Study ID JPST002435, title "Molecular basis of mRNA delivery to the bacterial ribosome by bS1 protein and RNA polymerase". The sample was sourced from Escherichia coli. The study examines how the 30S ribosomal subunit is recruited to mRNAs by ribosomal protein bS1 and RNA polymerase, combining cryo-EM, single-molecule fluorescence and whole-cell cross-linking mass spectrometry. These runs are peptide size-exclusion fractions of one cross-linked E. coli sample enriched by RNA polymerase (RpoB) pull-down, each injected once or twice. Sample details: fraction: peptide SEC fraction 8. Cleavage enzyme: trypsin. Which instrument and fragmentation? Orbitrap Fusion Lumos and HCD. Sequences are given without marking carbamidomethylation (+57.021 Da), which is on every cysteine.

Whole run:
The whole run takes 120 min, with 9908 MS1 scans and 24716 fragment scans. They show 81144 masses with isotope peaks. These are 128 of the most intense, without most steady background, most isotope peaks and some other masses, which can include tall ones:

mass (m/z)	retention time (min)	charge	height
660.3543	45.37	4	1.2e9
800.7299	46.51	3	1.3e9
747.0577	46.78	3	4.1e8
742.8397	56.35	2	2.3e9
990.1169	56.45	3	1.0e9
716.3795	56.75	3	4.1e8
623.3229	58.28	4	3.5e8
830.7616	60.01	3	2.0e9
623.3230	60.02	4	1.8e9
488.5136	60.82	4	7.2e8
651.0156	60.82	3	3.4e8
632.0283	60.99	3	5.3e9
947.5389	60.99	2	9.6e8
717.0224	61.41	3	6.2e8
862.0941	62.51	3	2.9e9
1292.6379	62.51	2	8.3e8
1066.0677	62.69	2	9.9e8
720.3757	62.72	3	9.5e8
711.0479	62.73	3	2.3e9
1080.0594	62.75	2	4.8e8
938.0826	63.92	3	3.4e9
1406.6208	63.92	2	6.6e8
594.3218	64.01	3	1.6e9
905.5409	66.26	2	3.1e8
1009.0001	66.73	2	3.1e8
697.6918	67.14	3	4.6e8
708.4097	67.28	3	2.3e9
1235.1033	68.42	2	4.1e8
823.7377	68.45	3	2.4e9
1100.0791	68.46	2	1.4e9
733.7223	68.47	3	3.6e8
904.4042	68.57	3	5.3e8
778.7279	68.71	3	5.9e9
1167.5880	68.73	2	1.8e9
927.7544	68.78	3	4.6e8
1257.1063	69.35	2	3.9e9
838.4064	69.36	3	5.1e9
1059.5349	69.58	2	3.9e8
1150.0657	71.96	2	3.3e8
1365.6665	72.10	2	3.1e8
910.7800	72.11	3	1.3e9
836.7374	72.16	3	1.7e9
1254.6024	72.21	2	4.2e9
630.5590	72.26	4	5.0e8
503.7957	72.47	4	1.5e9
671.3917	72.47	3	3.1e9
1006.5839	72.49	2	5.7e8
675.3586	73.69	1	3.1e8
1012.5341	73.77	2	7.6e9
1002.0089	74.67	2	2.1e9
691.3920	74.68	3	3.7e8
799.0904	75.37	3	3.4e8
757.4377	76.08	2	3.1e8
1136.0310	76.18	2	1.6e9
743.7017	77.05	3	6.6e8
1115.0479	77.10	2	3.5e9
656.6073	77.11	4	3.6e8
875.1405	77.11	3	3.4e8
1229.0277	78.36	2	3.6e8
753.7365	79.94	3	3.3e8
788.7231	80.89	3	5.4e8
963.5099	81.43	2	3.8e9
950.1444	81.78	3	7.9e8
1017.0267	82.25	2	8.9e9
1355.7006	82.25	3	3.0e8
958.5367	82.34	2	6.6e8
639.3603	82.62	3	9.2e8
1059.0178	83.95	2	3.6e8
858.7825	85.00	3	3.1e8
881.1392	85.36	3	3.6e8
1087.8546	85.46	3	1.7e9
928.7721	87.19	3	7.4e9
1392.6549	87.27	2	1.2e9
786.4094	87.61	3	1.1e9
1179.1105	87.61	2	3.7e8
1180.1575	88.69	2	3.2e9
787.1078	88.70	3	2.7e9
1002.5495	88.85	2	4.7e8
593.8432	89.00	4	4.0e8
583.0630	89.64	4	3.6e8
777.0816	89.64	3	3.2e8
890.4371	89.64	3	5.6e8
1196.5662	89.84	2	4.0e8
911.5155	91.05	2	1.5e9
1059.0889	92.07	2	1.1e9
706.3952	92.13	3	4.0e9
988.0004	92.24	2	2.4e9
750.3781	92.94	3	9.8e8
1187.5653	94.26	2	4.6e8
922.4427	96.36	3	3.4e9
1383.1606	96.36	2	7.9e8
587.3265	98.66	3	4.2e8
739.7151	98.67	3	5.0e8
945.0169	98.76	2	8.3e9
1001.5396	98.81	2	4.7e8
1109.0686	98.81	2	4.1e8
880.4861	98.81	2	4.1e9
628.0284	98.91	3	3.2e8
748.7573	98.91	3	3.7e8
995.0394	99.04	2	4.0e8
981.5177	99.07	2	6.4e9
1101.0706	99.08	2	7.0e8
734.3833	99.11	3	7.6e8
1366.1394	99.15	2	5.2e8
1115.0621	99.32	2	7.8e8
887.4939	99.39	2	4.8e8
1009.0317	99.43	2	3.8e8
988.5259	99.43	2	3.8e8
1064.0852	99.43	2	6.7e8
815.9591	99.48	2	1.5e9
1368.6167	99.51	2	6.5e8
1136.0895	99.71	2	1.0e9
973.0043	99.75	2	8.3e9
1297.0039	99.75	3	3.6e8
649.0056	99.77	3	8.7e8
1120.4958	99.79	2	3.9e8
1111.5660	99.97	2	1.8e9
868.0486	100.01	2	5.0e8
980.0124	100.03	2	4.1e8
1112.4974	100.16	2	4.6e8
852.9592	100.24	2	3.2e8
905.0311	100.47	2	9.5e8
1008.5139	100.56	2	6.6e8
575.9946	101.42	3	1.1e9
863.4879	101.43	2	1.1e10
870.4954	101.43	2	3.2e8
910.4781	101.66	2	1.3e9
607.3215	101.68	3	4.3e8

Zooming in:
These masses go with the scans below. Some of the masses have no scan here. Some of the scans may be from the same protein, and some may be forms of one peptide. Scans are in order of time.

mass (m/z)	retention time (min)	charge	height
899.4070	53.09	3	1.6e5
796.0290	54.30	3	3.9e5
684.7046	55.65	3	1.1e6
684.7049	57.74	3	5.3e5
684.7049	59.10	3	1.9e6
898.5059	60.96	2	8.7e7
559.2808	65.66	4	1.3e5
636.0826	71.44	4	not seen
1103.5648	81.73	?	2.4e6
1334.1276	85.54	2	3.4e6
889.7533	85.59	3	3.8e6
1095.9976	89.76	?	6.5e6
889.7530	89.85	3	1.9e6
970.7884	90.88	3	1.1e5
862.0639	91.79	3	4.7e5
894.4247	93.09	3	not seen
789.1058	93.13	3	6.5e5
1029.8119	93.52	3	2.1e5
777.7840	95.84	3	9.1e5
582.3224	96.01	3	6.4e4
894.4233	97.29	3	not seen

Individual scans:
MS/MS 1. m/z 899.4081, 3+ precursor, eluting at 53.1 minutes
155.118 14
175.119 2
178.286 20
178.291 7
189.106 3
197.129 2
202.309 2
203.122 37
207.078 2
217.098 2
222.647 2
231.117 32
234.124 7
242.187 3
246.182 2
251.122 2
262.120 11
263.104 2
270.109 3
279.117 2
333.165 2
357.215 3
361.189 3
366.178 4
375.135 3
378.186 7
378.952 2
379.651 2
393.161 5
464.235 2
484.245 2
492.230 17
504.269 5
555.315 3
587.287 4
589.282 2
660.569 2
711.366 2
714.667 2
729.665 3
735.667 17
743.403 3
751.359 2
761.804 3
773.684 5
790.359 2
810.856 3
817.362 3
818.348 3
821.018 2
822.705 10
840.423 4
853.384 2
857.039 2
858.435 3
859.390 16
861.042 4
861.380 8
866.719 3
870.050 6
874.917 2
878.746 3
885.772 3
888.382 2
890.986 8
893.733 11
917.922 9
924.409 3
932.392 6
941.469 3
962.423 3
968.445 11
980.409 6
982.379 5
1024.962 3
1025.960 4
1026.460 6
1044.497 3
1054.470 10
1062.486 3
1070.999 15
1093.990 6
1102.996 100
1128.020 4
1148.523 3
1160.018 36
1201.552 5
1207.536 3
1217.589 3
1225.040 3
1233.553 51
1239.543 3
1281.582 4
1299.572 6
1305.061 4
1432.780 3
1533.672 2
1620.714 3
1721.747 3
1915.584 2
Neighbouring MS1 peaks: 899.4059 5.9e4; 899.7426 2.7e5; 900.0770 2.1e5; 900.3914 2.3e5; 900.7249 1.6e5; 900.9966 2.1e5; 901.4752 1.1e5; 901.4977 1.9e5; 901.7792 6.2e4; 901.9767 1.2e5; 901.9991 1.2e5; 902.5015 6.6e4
Marked peaks: 1102.996 -> y19^2+, 1233.553 -> y21^2+, 203.122 -> a2, 1160.018 -> y20^2+, 231.117 -> b2, 492.230 -> b4, 1070.999 -> y19-64^2+, 893.733 -> precursor-17^3+, 262.120 -> internal FN, 968.445 -> y16^2+, 822.705 -> y21^3+, 1054.470 -> y18^2+, 917.922 -> y15^2+, 861.380 -> y14^2+, 378.186 -> b3, 234.124 -> internal FN-28, 1093.990 -> y19-18^2+, 1026.460 -> y17^2+ isotope, 773.684 -> y20^3+, 1201.552 -> y21-64^2+, 504.269 -> y4, 393.161 -> internal MFN, 1281.582 -> y10, 1025.960 -> y17^2+, 1128.020 -> y20-64^2+, 1225.040 -> y21-17^2+, 1620.714 -> y13, 270.109 -> internal PGD, 1721.747 -> y14, 1217.589 -> y10-64, 357.215 -> y3-18, 810.856 -> y13^2+, 1207.536 -> y9-17, 589.282 -> b5, 464.235 -> a4, 251.122 -> internal MF-28, 246.182 -> y2, 1533.672 -> y12, 279.117 -> internal MF, 484.245 -> internal PGDTI
Match: VMFNPGDTITSHDGW(diox)QM(ox)QVEEVK - high, 85%
From: RNA polymerase-associated protein RapA (rapA, P60241)

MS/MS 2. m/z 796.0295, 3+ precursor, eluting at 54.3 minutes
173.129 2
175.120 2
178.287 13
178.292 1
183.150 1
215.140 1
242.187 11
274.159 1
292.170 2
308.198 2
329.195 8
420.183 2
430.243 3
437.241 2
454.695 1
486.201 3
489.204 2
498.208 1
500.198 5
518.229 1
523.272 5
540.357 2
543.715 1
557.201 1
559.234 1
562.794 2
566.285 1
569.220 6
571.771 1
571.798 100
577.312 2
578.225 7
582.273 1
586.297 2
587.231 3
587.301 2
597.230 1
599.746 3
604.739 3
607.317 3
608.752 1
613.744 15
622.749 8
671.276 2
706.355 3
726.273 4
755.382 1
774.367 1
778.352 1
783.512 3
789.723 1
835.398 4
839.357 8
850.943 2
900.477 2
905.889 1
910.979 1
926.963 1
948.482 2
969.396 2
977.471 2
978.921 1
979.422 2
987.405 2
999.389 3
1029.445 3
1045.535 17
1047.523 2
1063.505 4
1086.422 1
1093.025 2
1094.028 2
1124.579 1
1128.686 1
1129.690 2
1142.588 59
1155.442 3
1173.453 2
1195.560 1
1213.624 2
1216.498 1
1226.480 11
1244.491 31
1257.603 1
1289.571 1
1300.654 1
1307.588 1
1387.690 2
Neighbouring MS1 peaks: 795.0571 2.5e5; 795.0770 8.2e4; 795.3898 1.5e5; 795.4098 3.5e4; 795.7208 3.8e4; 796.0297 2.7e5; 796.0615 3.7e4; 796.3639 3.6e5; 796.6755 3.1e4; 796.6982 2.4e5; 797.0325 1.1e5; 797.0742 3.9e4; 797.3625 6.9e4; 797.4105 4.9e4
Marked peaks: 571.798 -> y10^2+, 1142.588 -> y10, 1244.491 -> b11, 1045.535 -> y9, 613.744 -> b11-18^2+, 1226.480 -> b11-18, 839.357 -> b7, 329.195 -> y3, 622.749 -> b11^2+, 578.225 -> b10-18^2+, 500.198 -> b8^2+, 523.272 -> y9^2+, 835.398 -> y7, 726.273 -> b6, 587.231 -> b10^2+, 706.355 -> y6, 1029.445 -> b18^2+, 607.317 -> y11^2+, 1155.442 -> b10-18, 430.243 -> y4, 999.389 -> b8, 577.312 -> y5, 1173.453 -> b10, 671.276 -> b12^2+, 1213.624 -> y11, 979.422 -> b17^2+ isotope, 175.120 -> y1, 420.183 -> b7^2+, 948.482 -> y8, 562.794 -> y10-18^2+, 308.198 -> internal PPL, 1387.690 -> y13, 437.241 -> internal PPLE, 1216.498 -> a11, 1086.422 -> b9, 566.285 -> internal PPLEE, 1300.654 -> y12, 543.715 -> b9^2+, 774.367 -> y14^2+, 978.921 -> b17^2+, 597.230 -> b5, 1124.579 -> y10-18
Match: CPHAMEICSSAPPLEEFTPGR - very high, 99%
From: Oligopeptide transport ATP-binding protein OppD (oppD, P76027)

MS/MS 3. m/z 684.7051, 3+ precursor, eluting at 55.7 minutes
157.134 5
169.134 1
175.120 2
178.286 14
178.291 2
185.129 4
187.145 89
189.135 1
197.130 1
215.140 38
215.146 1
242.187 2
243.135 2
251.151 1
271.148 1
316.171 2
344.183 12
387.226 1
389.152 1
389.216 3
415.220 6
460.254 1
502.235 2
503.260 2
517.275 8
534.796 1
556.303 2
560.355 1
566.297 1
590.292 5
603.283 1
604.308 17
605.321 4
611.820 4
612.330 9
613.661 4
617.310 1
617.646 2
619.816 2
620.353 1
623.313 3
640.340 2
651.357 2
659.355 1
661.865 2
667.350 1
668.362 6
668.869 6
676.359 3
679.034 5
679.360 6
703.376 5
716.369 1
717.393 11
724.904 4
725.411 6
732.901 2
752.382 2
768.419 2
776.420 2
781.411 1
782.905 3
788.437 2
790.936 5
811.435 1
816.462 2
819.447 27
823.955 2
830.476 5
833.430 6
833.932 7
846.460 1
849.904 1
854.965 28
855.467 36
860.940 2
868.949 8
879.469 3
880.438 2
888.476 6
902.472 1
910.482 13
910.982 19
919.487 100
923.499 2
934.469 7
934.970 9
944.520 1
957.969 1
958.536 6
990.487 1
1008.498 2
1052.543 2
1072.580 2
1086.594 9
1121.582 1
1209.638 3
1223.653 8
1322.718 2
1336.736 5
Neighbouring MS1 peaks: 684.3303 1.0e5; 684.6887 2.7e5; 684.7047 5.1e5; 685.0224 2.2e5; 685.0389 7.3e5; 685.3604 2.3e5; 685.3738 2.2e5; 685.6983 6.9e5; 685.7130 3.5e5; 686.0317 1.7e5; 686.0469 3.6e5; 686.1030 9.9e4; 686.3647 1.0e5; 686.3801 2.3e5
Marked peaks: 919.487 -> y17^2+, 187.145 -> a2, 215.140 -> b2, 855.467 -> y16^2+ isotope, 854.965 -> y16^2+, 819.447 -> y15^2+, 910.982 -> y17-17^2+, 604.308 -> y6, 910.482 -> y17-18^2+, 344.183 -> b3, 717.393 -> y7, 1086.594 -> y10, 612.330 -> y11^2+, 1223.653 -> y11, 517.275 -> y5, 668.869 -> y12^2+, 668.362 -> b12^2+, 958.536 -> y9, 725.411 -> y13^2+, 415.220 -> b4, 790.936 -> y14^2+, 679.034 -> precursor-17^3+, 1336.736 -> y12, 830.476 -> y8, 724.904 -> b13^2+, 611.820 -> b11^2+, 389.216 -> y3, 243.135 -> internal IE, 768.419 -> b14^2+, 175.120 -> y1, 811.435 -> b8-18, 197.130 -> b2-18, 603.283 -> b6, 716.369 -> b7, 387.226 -> a4, 251.151 -> internal LH, 534.796 -> y10-18^2+, 389.152 -> internal EAGM, 460.254 -> y4, 846.460 -> y16-17^2+, 659.355 -> b12-18^2+
Match: TIEAGMILHQQLLSGAAE(me)R - high, 85%
From: RNA polymerase-associated protein RapA (rapA, P60241)

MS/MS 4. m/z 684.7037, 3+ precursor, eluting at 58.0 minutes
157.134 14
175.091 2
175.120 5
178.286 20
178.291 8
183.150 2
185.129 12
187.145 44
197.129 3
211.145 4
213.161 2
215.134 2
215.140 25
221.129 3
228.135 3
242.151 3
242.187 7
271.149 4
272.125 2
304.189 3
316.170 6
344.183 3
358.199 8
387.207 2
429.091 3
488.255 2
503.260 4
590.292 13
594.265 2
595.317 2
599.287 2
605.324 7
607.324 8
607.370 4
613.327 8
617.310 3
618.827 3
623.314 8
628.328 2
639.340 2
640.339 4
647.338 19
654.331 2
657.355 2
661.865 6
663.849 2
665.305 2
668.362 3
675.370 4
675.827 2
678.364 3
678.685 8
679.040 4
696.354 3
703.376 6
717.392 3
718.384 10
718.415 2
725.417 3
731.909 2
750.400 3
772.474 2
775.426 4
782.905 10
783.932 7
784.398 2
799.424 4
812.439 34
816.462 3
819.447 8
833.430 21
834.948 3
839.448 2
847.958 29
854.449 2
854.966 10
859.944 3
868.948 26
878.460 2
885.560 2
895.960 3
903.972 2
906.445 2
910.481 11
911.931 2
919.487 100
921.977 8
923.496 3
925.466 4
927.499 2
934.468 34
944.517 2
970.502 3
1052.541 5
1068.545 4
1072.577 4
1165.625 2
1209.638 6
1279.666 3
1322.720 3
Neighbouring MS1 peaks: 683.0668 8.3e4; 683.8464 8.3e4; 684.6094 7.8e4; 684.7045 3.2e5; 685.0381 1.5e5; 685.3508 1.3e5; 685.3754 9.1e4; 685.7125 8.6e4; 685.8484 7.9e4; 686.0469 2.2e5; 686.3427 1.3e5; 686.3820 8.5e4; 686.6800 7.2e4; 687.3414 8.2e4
Same precursor as scan 3, but 2 min later. A modification may sit on another residue here, which would move the fragments between the two sites. Recurring here: that scan's b2, y1 and y17^2+.
Marked peaks: 919.487 -> y17^2+, 187.145 -> a2, 812.439 -> y15^2+, 847.958 -> y16^2+, 215.140 -> b2, 590.292 -> y6, 910.481 -> y17-18^2+, 358.199 -> b3, 613.327 -> y17^3+, 783.932 -> y14^2+, 605.324 -> y11^2+, 661.865 -> y12^2+, 703.376 -> y7, 1209.638 -> y11, 175.120 -> y1, 1072.577 -> y10, 675.370 -> b12^2+, 775.426 -> b14^2+, 503.260 -> y5, 1322.720 -> y12, 816.462 -> y8, 197.129 -> b2-18, 242.151 -> internal QL, 618.827 -> b11^2+, 718.415 -> y13^2+, 944.517 -> y9, 731.909 -> b13^2+, 927.499 -> y9-17, 599.287 -> b6-18, 272.125 -> internal E(me)AG
Match: TIE(me)AGMILHQQLLSGAAER - high, 90%
From: RNA polymerase-associated protein RapA (rapA, P60241)

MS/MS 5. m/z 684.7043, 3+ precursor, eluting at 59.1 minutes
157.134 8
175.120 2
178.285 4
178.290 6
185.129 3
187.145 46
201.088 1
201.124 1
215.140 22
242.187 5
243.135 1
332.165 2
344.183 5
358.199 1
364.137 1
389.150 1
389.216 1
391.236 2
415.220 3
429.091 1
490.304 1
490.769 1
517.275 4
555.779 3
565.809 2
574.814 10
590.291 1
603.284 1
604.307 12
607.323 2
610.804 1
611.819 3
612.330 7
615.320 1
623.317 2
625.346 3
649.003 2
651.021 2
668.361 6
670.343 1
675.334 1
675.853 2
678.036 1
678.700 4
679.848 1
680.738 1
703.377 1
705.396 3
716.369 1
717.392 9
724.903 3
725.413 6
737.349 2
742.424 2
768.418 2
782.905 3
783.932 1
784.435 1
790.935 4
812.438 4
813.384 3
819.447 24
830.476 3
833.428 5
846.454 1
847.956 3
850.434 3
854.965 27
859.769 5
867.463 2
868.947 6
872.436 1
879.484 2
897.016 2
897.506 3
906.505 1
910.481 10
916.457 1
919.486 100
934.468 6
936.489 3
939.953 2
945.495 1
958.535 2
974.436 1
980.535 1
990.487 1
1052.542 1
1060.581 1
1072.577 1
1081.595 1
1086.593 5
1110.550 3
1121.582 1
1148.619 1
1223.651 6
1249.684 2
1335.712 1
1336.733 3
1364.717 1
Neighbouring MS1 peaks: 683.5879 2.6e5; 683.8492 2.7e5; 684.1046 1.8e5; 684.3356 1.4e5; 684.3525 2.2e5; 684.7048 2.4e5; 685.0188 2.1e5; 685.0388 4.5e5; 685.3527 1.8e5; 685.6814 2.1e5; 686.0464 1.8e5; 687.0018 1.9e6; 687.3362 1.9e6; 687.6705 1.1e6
The same precursor as scan 4. A modification may sit on another residue here, which would move the fragments between the two sites. Shared peaks include that scan's b2, y1 and y17^2+.
Marked peaks: 919.486 -> y17^2+, 187.145 -> a2, 854.965 -> y16^2+, 819.447 -> y15^2+, 215.140 -> b2, 604.307 -> y6, 910.481 -> y17-18^2+, 717.392 -> y7, 612.330 -> y11^2+, 668.361 -> b12^2+, 1223.651 -> y11, 725.413 -> y13^2+, 1086.593 -> y10, 344.183 -> b3, 517.275 -> y5, 678.700 -> precursor-18^3+, 790.935 -> y14^2+, 611.819 -> b11^2+, 830.476 -> y8, 1336.733 -> y12, 415.220 -> b4, 724.903 -> b13^2+, 958.535 -> y9, 651.021 -> y18^3+, 175.120 -> y1, 768.418 -> b14^2+, 243.135 -> internal IE, 201.124 -> internal LS, 389.216 -> y3, 846.454 -> y16-17^2+, 201.088 -> internal EA, 716.369 -> b7, 1335.712 -> b12, 389.150 -> internal EAGM, 603.284 -> b6
Match: TIEAGMILHQQLLSGAAE(me)R - high, 85%
From: RNA polymerase-associated protein RapA (rapA, P60241)

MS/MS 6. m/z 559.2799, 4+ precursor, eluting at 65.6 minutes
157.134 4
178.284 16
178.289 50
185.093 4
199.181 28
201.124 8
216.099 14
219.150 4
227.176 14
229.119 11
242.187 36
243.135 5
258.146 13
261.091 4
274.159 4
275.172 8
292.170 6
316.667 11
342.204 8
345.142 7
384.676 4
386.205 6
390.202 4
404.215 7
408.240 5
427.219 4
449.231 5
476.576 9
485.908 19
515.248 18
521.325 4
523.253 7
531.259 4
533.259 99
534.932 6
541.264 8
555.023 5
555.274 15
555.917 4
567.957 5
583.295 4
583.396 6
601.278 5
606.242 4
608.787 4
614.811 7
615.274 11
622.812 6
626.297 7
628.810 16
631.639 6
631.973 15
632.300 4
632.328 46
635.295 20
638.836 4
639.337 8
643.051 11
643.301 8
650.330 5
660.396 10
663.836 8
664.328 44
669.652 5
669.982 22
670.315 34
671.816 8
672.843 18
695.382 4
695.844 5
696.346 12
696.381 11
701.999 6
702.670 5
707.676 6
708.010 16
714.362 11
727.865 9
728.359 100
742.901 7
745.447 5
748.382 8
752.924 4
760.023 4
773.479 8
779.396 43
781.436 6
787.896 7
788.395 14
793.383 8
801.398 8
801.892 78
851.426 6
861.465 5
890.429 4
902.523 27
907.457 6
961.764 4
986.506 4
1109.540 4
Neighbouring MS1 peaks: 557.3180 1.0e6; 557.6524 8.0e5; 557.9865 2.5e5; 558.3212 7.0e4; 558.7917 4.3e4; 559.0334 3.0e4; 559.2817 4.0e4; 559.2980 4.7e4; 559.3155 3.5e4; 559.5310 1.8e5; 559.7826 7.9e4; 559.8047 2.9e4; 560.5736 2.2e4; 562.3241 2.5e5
Marked peaks: 728.359 -> b12^2+, 533.259 -> y4, 801.892 -> b13^2+, 632.328 -> y5, 664.328 -> b11^2+, 779.396 -> y6, 670.315 -> y16^3+ isotope, 199.181 -> a2, 669.982 -> y16^3+, 485.908 -> b12^3+, 515.248 -> y4-18, 628.810 -> b10^2+, 555.274 -> b9^2+, 227.176 -> b2, 258.146 -> y2-17, 316.667 -> y5^2+, 229.119 -> internal LD, 342.204 -> b3, 201.124 -> internal LD-28, 275.172 -> y2, 793.383 -> b13-17^2+, 404.215 -> y3, 907.457 -> y7, 851.426 -> b14^2+, 386.205 -> y3-18, 631.639 -> y15^3+, 707.676 -> y17^3+, 534.932 -> b13^3+, 555.023 -> precursor-17^4+, 567.957 -> b14^3+, 390.202 -> y6^2+, 1109.540 -> b9, 890.429 -> y7-17
Match: LLDPN(deam)RFHDFAQFVEEQK - high, 90%
From: RNA polymerase-associated protein RapA (rapA, P60241)

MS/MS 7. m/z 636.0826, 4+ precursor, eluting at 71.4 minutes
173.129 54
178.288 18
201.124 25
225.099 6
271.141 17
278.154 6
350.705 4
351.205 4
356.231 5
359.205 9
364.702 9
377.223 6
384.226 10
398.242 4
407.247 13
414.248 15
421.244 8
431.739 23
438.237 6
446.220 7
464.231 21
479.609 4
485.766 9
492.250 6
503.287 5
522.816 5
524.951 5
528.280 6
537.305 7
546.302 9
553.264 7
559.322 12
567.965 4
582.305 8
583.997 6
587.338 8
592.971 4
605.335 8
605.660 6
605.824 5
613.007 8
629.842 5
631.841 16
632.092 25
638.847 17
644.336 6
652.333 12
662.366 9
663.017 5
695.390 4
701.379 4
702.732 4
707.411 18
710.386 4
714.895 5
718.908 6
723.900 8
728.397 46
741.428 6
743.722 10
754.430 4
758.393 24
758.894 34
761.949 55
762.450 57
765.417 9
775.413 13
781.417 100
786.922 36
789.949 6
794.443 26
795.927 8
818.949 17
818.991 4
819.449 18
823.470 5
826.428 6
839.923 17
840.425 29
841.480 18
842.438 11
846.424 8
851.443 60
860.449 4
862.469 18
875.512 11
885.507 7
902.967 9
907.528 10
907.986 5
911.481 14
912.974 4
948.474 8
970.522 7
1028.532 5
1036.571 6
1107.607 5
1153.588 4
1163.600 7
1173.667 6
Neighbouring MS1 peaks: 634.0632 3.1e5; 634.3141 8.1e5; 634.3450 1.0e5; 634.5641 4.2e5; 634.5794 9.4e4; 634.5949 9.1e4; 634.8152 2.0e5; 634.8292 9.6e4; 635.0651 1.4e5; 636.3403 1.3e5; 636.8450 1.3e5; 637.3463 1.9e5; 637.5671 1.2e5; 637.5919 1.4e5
Marked peaks: 758.894 -> b14^2+ isotope, 840.425 -> b15^2+ isotope, 758.393 -> b14^2+, 431.739 -> y8^2+, 862.469 -> y8, 839.923 -> b15^2+, 765.417 -> y7, 553.264 -> y5, 225.099 -> b2, 644.336 -> b12^2+
Match: SHIVQSWLHAAGIDYPLVEGGYK picked at isotope +1 - low, 60%
From: tRNA 2-selenouridine synthase (selU, P33667), if the peptide is right

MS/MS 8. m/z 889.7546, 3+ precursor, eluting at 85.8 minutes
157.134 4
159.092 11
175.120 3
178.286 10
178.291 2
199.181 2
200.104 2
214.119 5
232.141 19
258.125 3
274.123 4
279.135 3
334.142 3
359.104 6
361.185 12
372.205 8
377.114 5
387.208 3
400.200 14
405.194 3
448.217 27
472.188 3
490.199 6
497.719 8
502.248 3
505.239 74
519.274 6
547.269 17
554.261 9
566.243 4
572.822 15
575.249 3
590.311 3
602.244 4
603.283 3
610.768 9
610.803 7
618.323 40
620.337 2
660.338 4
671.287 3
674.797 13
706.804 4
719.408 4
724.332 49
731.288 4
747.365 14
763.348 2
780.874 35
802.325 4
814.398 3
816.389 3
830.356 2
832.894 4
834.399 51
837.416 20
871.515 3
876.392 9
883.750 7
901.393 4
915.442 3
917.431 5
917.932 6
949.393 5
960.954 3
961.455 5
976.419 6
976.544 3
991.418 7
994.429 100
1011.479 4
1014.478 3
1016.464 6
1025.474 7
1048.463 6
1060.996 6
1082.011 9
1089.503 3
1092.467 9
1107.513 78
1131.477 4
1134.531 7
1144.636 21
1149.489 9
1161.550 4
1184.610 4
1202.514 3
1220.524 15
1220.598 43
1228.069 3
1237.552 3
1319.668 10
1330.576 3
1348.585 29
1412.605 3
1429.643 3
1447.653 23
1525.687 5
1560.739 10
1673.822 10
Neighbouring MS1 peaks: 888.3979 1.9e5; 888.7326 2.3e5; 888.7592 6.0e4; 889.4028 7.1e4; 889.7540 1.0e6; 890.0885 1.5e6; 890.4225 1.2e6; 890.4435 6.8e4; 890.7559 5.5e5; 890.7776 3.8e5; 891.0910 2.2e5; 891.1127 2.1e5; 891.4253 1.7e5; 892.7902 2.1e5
Marked peaks: 994.429 -> y9, 1107.513 -> y10, 505.239 -> y5, 834.399 -> y8, 1220.598 -> y11, 618.323 -> y6, 1348.585 -> b13, 448.217 -> y4, 1447.653 -> b14, 232.141 -> y2, 547.269 -> b5, 1220.524 -> b12, 747.365 -> y7, 400.200 -> b4, 361.185 -> y3, 159.092 -> immonium W, 1560.739 -> b15, 1673.822 -> b16, 1319.668 -> y12, 1092.467 -> b10, 876.392 -> b8, 554.261 -> y10^2+, 1149.489 -> b11, 497.719 -> y9^2+, 372.205 -> a4, 991.418 -> b9, 1025.474 -> y19^2+, 1134.531 -> y21^2+, 883.750 -> precursor-18^3+, 610.803 -> y11^2+, 1016.464 -> y19-18^2+, 519.274 -> a5, 359.104 -> internal CSE-18, 976.419 -> y9-18, 490.199 -> internal LCSE, 1060.996 -> y20^2+, 214.119 -> b3, 961.455 -> y18^2+ isotope, 377.114 -> internal CSE, 660.338 -> y12^2+, 1131.477 -> b11-18, 274.123 -> internal LC, 1089.503 -> y10-18, 816.389 -> y8-18, 405.194 -> internal AWF, 1202.514 -> b12-18, 175.120 -> y1, 387.208 -> internal LLC, 960.954 -> y18^2+, 1330.576 -> b13-18, 258.125 -> internal AW, 1429.643 -> b14-18, 200.104 -> internal AQ
Match: AAAWFAEEDTGAQVLLCSEIGSEGR - very high, 99%
From: RNA polymerase-associated protein RapA (rapA, P60241)

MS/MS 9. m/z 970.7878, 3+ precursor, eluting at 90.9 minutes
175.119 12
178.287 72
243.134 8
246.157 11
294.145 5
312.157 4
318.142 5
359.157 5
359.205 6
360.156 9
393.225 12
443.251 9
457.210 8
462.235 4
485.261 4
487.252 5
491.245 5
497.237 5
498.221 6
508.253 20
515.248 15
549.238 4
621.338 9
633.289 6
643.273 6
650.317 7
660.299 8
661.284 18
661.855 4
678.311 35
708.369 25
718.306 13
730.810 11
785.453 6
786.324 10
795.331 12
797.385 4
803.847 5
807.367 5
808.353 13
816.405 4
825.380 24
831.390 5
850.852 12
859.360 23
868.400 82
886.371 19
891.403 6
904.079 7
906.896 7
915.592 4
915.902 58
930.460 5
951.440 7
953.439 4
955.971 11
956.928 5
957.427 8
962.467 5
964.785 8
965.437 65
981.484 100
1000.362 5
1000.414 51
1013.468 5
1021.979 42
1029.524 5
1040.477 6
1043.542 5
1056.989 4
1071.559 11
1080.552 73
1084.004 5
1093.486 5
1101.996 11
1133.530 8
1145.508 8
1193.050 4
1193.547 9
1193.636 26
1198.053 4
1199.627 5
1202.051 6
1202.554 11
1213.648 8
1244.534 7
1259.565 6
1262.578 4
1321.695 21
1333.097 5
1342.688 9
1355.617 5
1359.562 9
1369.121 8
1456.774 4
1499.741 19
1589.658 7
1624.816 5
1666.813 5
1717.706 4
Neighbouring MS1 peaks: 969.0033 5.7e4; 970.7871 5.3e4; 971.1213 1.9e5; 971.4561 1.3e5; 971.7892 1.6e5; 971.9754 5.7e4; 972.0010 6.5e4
Marked peaks: 981.484 -> y8, 868.400 -> y7, 1080.552 -> y9, 965.437 -> b17^2+, 915.902 -> b16^2+, 1000.414 -> b9, 1021.979 -> b18^2+, 1193.636 -> y10, 708.369 -> y6, 859.360 -> b15^2+, 1321.695 -> y11, 508.253 -> y4, 886.371 -> b8, 718.306 -> internal PFDTEQ, 795.331 -> b14^2+, 393.225 -> y3, 175.119 -> y1, 850.852 -> b15-17^2+, 1202.554 -> b21^2+ isotope, 730.810 -> b13^2+, 1101.996 -> b19^2+, 246.157 -> y2, 955.971 -> y16^2+, 786.324 -> b14-18^2+, 621.338 -> y5, 1193.547 -> b21-17^2+, 1359.562 -> b12, 360.156 -> internal PFD, 957.427 -> b17-17^2+ isotope, 964.785 -> precursor-18^3+, 1145.508 -> b20^2+, 906.896 -> b16-18^2+, 1244.534 -> b11, 1589.658 -> b14, 1259.565 -> b22^2+, 1202.051 -> b21^2+, 956.928 -> b17-17^2+, 1333.097 -> b23^2+, 1013.468 -> b18-17^2+, 491.245 -> y8^2+, 1093.486 -> b19-17^2+, 359.157 -> internal TEQ, 1666.813 -> y14, 549.238 -> b10^2+, 1193.050 -> b21-18^2+, 1717.706 -> b15
Match: AEAQHDAYNPFDTEQLVICSLDFAR - very high, 99%
From: RNA polymerase-associated protein RapA (rapA, P60241)

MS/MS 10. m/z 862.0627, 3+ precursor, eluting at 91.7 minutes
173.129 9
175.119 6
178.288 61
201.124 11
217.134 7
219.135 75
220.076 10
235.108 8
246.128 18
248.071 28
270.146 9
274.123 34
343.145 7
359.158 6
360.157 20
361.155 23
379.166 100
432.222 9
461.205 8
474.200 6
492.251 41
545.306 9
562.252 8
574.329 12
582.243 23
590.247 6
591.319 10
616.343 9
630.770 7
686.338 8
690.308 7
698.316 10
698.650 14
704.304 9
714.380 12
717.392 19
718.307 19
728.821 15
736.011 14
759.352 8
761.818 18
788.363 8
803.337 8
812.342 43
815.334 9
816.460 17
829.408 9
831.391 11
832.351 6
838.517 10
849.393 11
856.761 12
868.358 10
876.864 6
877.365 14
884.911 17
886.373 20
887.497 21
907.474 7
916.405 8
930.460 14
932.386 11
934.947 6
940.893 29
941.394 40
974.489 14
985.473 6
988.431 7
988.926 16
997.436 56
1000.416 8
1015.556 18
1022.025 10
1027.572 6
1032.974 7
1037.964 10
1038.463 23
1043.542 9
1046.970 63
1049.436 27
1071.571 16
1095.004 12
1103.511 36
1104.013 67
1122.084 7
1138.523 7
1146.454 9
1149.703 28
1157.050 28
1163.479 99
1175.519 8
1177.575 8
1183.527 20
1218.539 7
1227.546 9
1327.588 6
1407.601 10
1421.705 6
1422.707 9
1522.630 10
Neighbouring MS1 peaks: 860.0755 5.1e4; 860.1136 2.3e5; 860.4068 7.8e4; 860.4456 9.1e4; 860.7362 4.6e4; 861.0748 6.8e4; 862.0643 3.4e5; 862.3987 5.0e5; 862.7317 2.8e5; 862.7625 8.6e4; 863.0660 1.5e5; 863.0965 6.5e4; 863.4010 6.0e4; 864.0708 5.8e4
Marked peaks: 379.166 -> y3, 1163.479 -> b10, 219.135 -> y2, 1104.013 -> b19^2+ isotope, 1046.970 -> b18^2+, 997.436 -> b17^2+, 812.342 -> b14^2+, 492.251 -> y4, 941.394 -> b16^2+ isotope, 1103.511 -> b19^2+, 274.123 -> internal IC, 940.893 -> b16^2+, 248.071 -> internal CS, 1049.436 -> b9, 1038.463 -> b18-17^2+, 361.155 -> y3-18, 582.243 -> b10^2+, 360.157 -> internal PFD, 1183.527 -> b20^2+, 886.373 -> b8, 718.307 -> internal PFDTEQ, 246.128 -> internal IC-28, 761.818 -> b13^2+, 988.926 -> b17-17^2+, 1095.004 -> b19-17^2+, 201.124 -> y2-18, 932.386 -> b16-17^2+, 1407.601 -> b12, 868.358 -> b8-18, 1037.964 -> b18-18^2+, 1522.630 -> b13, 591.319 -> y5, 220.076 -> internal CS-28, 1146.454 -> b10-17, 815.334 -> b7, 704.304 -> b12^2+, 1422.707 -> y12 isotope, 1177.575 -> y10, 803.337 -> b14-18^2+, 461.205 -> internal PFDT, 235.108 -> b2, 988.431 -> b17-18^2+, 1218.539 -> b21-17^2+, 630.770 -> b11^2+, 359.158 -> internal TEQ, 876.864 -> b15^2+, 1421.705 -> y12, 590.247 -> internal PFDTE, 474.200 -> internal NPFD
Match: YAEAQHDAYNPFDTEQLVICSL - very high, 99%
From: RNA polymerase-associated protein RapA (rapA, P60241)

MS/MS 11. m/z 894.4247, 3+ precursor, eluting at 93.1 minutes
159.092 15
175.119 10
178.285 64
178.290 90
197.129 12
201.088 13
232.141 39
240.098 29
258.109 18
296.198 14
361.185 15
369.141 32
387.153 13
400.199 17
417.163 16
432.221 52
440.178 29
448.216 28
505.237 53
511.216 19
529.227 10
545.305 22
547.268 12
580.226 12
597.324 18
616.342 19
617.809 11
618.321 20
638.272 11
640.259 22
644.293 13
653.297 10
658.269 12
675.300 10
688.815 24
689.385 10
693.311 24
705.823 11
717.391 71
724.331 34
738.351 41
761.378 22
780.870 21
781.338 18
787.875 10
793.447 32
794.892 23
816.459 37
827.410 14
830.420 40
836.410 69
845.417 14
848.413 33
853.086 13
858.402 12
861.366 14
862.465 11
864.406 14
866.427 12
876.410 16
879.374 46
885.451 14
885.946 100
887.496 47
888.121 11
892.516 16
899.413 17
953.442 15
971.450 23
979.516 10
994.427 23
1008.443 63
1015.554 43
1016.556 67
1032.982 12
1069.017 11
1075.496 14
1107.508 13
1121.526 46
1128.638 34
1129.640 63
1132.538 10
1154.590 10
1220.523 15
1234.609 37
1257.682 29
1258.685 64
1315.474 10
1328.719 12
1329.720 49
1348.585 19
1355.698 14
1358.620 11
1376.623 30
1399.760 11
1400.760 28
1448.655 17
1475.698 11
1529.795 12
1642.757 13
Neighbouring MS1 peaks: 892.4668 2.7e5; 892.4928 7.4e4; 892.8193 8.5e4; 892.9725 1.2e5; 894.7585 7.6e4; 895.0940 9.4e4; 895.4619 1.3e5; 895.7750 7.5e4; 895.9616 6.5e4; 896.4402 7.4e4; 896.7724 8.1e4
Compared with scan 8, this peptide measures about 14.01 Da heavier. The peaks in common include that scan's b12, b13, y1, y2, y3, y4, y5 and y6. Shifted by that mass: that scan's y7 to 761.378, y8 to 848.413, y9 to 1008.443, y10 to 1121.526, y11 to 1234.609.
Marked peaks: 1008.443 -> y9, 505.237 -> y5, 1121.526 -> y10, 232.141 -> y2, 1234.609 -> y11, 848.413 -> y8, 448.216 -> y4, 761.378 -> y7, 618.321 -> y6, 1348.585 -> b13, 400.199 -> b4, 159.092 -> immonium W, 361.185 -> y3, 1220.523 -> b12, 547.268 -> b5, 617.809 -> y11^2+, 1132.538 -> y21-18^2+, 175.119 -> y1
Match: AAAWFAEEDTGAQVLLCSE(me)IGSEGR - high, 90%
From: RNA polymerase-associated protein RapA (rapA, P60241)

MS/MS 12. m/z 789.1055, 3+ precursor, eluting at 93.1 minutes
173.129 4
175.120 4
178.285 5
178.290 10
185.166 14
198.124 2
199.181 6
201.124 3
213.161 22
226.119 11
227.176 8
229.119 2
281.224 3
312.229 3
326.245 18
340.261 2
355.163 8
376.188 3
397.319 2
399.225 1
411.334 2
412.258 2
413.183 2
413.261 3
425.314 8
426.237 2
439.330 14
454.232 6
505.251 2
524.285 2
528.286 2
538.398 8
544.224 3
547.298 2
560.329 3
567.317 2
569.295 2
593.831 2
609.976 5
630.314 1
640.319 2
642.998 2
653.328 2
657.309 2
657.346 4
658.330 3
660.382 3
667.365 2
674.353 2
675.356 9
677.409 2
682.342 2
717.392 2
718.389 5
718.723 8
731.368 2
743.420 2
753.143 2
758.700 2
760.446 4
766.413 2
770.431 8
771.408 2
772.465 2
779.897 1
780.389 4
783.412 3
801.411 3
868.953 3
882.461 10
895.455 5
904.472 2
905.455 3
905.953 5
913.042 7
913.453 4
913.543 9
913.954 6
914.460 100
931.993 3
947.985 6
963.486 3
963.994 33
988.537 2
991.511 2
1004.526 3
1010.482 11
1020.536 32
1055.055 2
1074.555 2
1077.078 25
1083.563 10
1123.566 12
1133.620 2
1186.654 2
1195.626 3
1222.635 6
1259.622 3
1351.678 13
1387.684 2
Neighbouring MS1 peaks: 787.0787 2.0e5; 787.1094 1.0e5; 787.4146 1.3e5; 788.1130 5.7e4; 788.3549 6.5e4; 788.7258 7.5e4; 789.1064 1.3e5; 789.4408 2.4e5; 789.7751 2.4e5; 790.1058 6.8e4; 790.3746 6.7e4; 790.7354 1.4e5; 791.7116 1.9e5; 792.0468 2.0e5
Marked peaks: 914.460 -> y14^2+, 963.994 -> y15^2+, 1020.536 -> y16^2+, 1077.078 -> y17^2+, 213.161 -> b2, 326.245 -> b3, 185.166 -> a2, 439.330 -> b4, 882.461 -> y14-64^2+, 538.398 -> b5, 227.176 -> internal LI, 718.723 -> y17^3+ isotope, 199.181 -> internal LI-28, 905.953 -> y14-17^2+, 718.389 -> y17^3+, 175.120 -> y1, 905.455 -> y14-18^2+, 931.993 -> y15-64^2+, 201.124 -> internal VE-28, 1259.622 -> y9, 801.411 -> y12^2+, 1195.626 -> y9-64, 340.261 -> internal LII, 988.537 -> y16-64^2+, 411.334 -> a4, 1387.684 -> y10, 229.119 -> internal VE, 569.295 -> internal PETLQ, 1133.620 -> y18^2+, 630.314 -> y9^2+
Match: VLIIVPETLQHQW(diox)LVEM(ox)LR - low, 45% / VLIIVPETLQH(ox)QW(diox)LVEMLR - low, 40%
These differ only in where the modification sits.
From: RNA polymerase-associated protein RapA (rapA, P60241)

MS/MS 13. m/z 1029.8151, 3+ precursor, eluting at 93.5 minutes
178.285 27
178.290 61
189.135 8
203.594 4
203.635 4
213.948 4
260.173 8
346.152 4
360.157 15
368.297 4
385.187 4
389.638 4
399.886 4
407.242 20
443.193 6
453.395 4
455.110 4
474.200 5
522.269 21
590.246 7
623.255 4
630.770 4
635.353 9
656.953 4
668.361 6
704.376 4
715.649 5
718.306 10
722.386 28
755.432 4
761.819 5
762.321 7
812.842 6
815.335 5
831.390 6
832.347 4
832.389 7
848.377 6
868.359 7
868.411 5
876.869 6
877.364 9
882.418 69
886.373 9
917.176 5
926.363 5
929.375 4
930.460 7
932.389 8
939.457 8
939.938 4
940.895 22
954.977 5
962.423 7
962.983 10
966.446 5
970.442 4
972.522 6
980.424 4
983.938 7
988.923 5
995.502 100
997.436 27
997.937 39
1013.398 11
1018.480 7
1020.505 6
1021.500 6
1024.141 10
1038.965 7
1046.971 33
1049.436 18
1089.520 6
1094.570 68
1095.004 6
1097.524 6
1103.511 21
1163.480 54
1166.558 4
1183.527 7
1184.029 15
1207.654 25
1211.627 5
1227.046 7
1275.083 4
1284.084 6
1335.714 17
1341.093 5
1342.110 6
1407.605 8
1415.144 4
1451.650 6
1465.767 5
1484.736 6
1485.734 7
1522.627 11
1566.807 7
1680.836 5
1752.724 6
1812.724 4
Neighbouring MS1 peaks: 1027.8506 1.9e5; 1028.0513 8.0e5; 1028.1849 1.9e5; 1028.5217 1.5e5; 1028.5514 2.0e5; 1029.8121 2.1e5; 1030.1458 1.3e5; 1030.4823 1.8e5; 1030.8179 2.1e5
Against scan 10, the neutral mass is about 503.26 Da heavier. The peaks in common include that scan's b13, b13^2+, b15^2+, b16^2+, b17^2+, b18^2+, b19^2+ and b20^2+. Moved by the same mass: scan 10's y2 to 722.386 (y6 here), y3 to 882.418 (y7 here), y4 to 995.502 (y8 here), y5 to 1094.570 (y9 here), y10 to 1680.836 (y14 here).
Marked peaks: 995.502 -> y8, 882.418 -> y7, 1094.570 -> y9, 1163.480 -> b10, 997.937 -> b17^2+ isotope, 1046.971 -> b18^2+, 722.386 -> y6, 997.436 -> b17^2+, 1207.654 -> y10, 940.895 -> b16^2+, 522.269 -> y4, 1103.511 -> b19^2+, 407.242 -> y3, 1049.436 -> b9, 1335.714 -> y11, 1184.029 -> b20^2+ isotope, 360.157 -> internal PFD, 1522.627 -> b13, 1024.141 -> precursor-17^3+, 718.306 -> internal PFDTEQ, 962.983 -> y16^2+, 877.364 -> b15^2+ isotope, 886.373 -> b8, 635.353 -> y5, 260.173 -> y2, 1407.605 -> b12, 189.135 -> y1, 932.389 -> b16-17^2+, 590.246 -> internal PFDTE, 868.359 -> b8-18, 762.321 -> b13^2+ isotope, 1183.527 -> b20^2+, 1227.046 -> b21^2+, 668.361 -> y11^2+, 876.869 -> b15^2+, 1752.724 -> b15, 1095.004 -> b19-17^2+, 1341.093 -> b23^2+, 761.819 -> b13^2+, 1680.836 -> y14, 815.335 -> b7, 988.923 -> b17-17^2+, 474.200 -> internal NPFD, 1275.083 -> b22-17^2+, 630.770 -> b11^2+, 704.376 -> y6-18
Match: YAEAQHDAYNPFDTEQLVICSLDFAR(me) - high, 90%
From: RNA polymerase-associated protein RapA (rapA, P60241)

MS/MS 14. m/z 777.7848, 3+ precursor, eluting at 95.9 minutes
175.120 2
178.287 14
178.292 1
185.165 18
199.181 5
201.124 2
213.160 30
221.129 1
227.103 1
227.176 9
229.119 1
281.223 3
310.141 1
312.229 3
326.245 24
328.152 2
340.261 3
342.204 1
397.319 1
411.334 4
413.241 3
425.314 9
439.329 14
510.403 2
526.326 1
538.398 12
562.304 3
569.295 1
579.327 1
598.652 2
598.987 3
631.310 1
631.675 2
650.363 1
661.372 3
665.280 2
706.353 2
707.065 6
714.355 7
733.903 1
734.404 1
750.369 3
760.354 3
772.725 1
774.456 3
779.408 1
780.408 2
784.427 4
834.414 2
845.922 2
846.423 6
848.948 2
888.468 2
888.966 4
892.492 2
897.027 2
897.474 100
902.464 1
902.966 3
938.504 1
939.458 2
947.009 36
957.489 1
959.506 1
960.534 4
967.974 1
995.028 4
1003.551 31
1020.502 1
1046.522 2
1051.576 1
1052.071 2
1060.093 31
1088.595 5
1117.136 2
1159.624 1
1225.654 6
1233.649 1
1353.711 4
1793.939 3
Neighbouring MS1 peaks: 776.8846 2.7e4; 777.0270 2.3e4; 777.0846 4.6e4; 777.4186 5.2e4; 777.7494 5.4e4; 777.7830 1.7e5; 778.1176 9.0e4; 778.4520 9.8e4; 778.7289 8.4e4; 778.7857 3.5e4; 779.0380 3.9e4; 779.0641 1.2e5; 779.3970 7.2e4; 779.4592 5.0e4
Marked peaks: 897.474 -> y14^2+, 947.009 -> y15^2+, 1060.093 -> y17^2+, 1003.551 -> y16^2+, 213.160 -> b2, 326.245 -> b3, 185.165 -> a2, 439.329 -> b4, 538.398 -> b5, 227.176 -> internal LI, 1225.654 -> y9, 707.065 -> y17^3+, 1088.595 -> y8, 199.181 -> internal LI-28, 960.534 -> y7, 1353.711 -> y10, 411.334 -> a4, 888.966 -> y14-17^2+, 784.427 -> y12^2+, 661.372 -> y5, 562.304 -> y4, 340.261 -> internal LII, 1793.939 -> y14, 774.456 -> y6, 328.152 -> internal PET, 888.468 -> y14-18^2+, 175.120 -> y1, 848.948 -> y13^2+, 510.403 -> a5, 1052.071 -> y17-17^2+ isotope, 706.353 -> internal PETLQH, 1051.576 -> y17-17^2+, 227.103 -> internal PE, 310.141 -> internal PET-18, 734.404 -> y11^2+ isotope, 569.295 -> internal PETLQ, 733.903 -> y11^2+, 938.504 -> y15-17^2+
Match: VLIIVPETLQHQWLVE(me)MLR - high, 85%
From: RNA polymerase-associated protein RapA (rapA, P60241)

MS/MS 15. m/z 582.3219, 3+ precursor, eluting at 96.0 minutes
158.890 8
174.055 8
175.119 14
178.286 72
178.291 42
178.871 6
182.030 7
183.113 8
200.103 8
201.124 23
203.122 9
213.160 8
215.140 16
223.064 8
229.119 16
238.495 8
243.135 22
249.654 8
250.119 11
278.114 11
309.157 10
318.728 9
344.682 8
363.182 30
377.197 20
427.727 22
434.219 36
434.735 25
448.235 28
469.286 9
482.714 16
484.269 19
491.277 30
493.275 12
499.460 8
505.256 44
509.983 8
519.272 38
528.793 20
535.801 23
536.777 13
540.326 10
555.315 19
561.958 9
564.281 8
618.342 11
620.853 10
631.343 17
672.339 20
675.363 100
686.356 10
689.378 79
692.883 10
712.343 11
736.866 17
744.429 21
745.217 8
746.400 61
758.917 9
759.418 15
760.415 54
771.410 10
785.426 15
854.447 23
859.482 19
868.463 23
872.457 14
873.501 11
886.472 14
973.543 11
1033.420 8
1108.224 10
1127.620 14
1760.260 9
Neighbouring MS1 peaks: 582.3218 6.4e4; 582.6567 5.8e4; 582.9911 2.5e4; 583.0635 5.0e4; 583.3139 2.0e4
Marked peaks: 675.363 -> y7, 746.400 -> y8, 505.256 -> y5, 434.219 -> y4, 363.182 -> y3, 868.463 -> b8-18, 243.135 -> b2, 859.482 -> y9, 555.315 -> b5, 215.140 -> a2, 785.426 -> b7, 886.472 -> b8, 1127.620 -> b11, 175.119 -> y1, 618.342 -> y6, 686.356 -> b6, 200.103 -> internal AAG
Match: VE(me)QALMVTIAGIAAGMR - moderate, 75%
From: Phosphoenolpyruvate carboxylase (ppc, Q8X743), if the peptide is right

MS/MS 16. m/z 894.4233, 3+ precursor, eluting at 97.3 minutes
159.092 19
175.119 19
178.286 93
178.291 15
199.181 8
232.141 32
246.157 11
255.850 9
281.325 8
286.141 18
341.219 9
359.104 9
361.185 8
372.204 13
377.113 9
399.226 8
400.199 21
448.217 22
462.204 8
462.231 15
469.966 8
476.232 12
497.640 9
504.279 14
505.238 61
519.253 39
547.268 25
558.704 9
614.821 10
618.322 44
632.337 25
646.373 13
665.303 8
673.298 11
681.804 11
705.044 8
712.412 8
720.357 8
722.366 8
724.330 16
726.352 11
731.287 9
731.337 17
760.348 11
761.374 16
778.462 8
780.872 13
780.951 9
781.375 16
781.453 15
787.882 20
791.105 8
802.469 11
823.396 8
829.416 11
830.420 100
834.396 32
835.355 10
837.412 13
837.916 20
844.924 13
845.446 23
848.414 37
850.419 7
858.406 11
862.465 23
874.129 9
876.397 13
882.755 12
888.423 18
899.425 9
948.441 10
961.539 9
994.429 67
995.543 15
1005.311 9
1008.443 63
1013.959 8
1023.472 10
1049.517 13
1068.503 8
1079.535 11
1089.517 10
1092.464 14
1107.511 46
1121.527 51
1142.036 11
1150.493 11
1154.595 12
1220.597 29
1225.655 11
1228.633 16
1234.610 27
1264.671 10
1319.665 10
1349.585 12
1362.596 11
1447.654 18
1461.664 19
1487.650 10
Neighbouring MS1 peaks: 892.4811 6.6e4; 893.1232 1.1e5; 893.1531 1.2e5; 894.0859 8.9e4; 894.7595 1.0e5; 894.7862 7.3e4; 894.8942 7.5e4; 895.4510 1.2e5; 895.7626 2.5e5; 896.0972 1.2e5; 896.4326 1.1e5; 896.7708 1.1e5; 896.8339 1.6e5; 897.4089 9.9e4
Marked peaks: no ion series assigned
Match: unknown

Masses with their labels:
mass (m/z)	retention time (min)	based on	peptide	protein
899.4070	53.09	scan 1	VMFNPGDTITSHDGW(diox)QM(ox)QVEEVK	rapA
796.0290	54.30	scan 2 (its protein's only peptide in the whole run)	CPHAMEICSSAPPLEEFTPGR	oppD (rests on one peptide)
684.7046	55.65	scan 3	TIEAGMILHQQLLSGAAE(me)R	rapA
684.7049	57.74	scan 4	TIE(me)AGMILHQQLLSGAAER	rapA
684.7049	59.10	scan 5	TIEAGMILHQQLLSGAAE(me)R	rapA
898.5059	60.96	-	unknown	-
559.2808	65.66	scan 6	LLDPN(deam)RFHDFAQFVEEQK	rapA
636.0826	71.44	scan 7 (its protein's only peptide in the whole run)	SHIVQSWLHAAGIDYPLVEGGYK picked at isotope +1 (uncertain)	selU, if the peptide is right (rests on one peptide)
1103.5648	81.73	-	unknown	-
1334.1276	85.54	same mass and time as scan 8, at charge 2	AAAWFAEEDTGAQVLLCSEIGSEGR	rapA
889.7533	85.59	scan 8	AAAWFAEEDTGAQVLLCSEIGSEGR	rapA
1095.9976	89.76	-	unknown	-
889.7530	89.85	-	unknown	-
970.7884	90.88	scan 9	AEAQHDAYNPFDTEQLVICSLDFAR	rapA
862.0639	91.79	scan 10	YAEAQHDAYNPFDTEQLVICSL	rapA
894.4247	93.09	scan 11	AAAWFAEEDTGAQVLLCSE(me)IGSEGR	rapA
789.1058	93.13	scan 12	VLIIVPETLQHQW(diox)LVEM(ox)LR (site uncertain)	rapA
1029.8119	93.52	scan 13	YAEAQHDAYNPFDTEQLVICSLDFAR(me)	rapA
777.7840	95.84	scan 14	VLIIVPETLQHQWLVE(me)MLR	rapA
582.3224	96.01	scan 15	VE(me)QALMVTIAGIAAGMR (uncertain)	ppc, if the peptide is right
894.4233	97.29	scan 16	unknown	-

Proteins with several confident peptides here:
- Scans 1, 3, 4, 5, 6, 8, 9, 10, 11, 12, 13 and 14: 8 peptides of RNA polymerase-associated protein RapA (rapA, P60241). These scans cover residues 53-75, 184-221, 235-260, 330-347 and 546-570 of its 968 residues.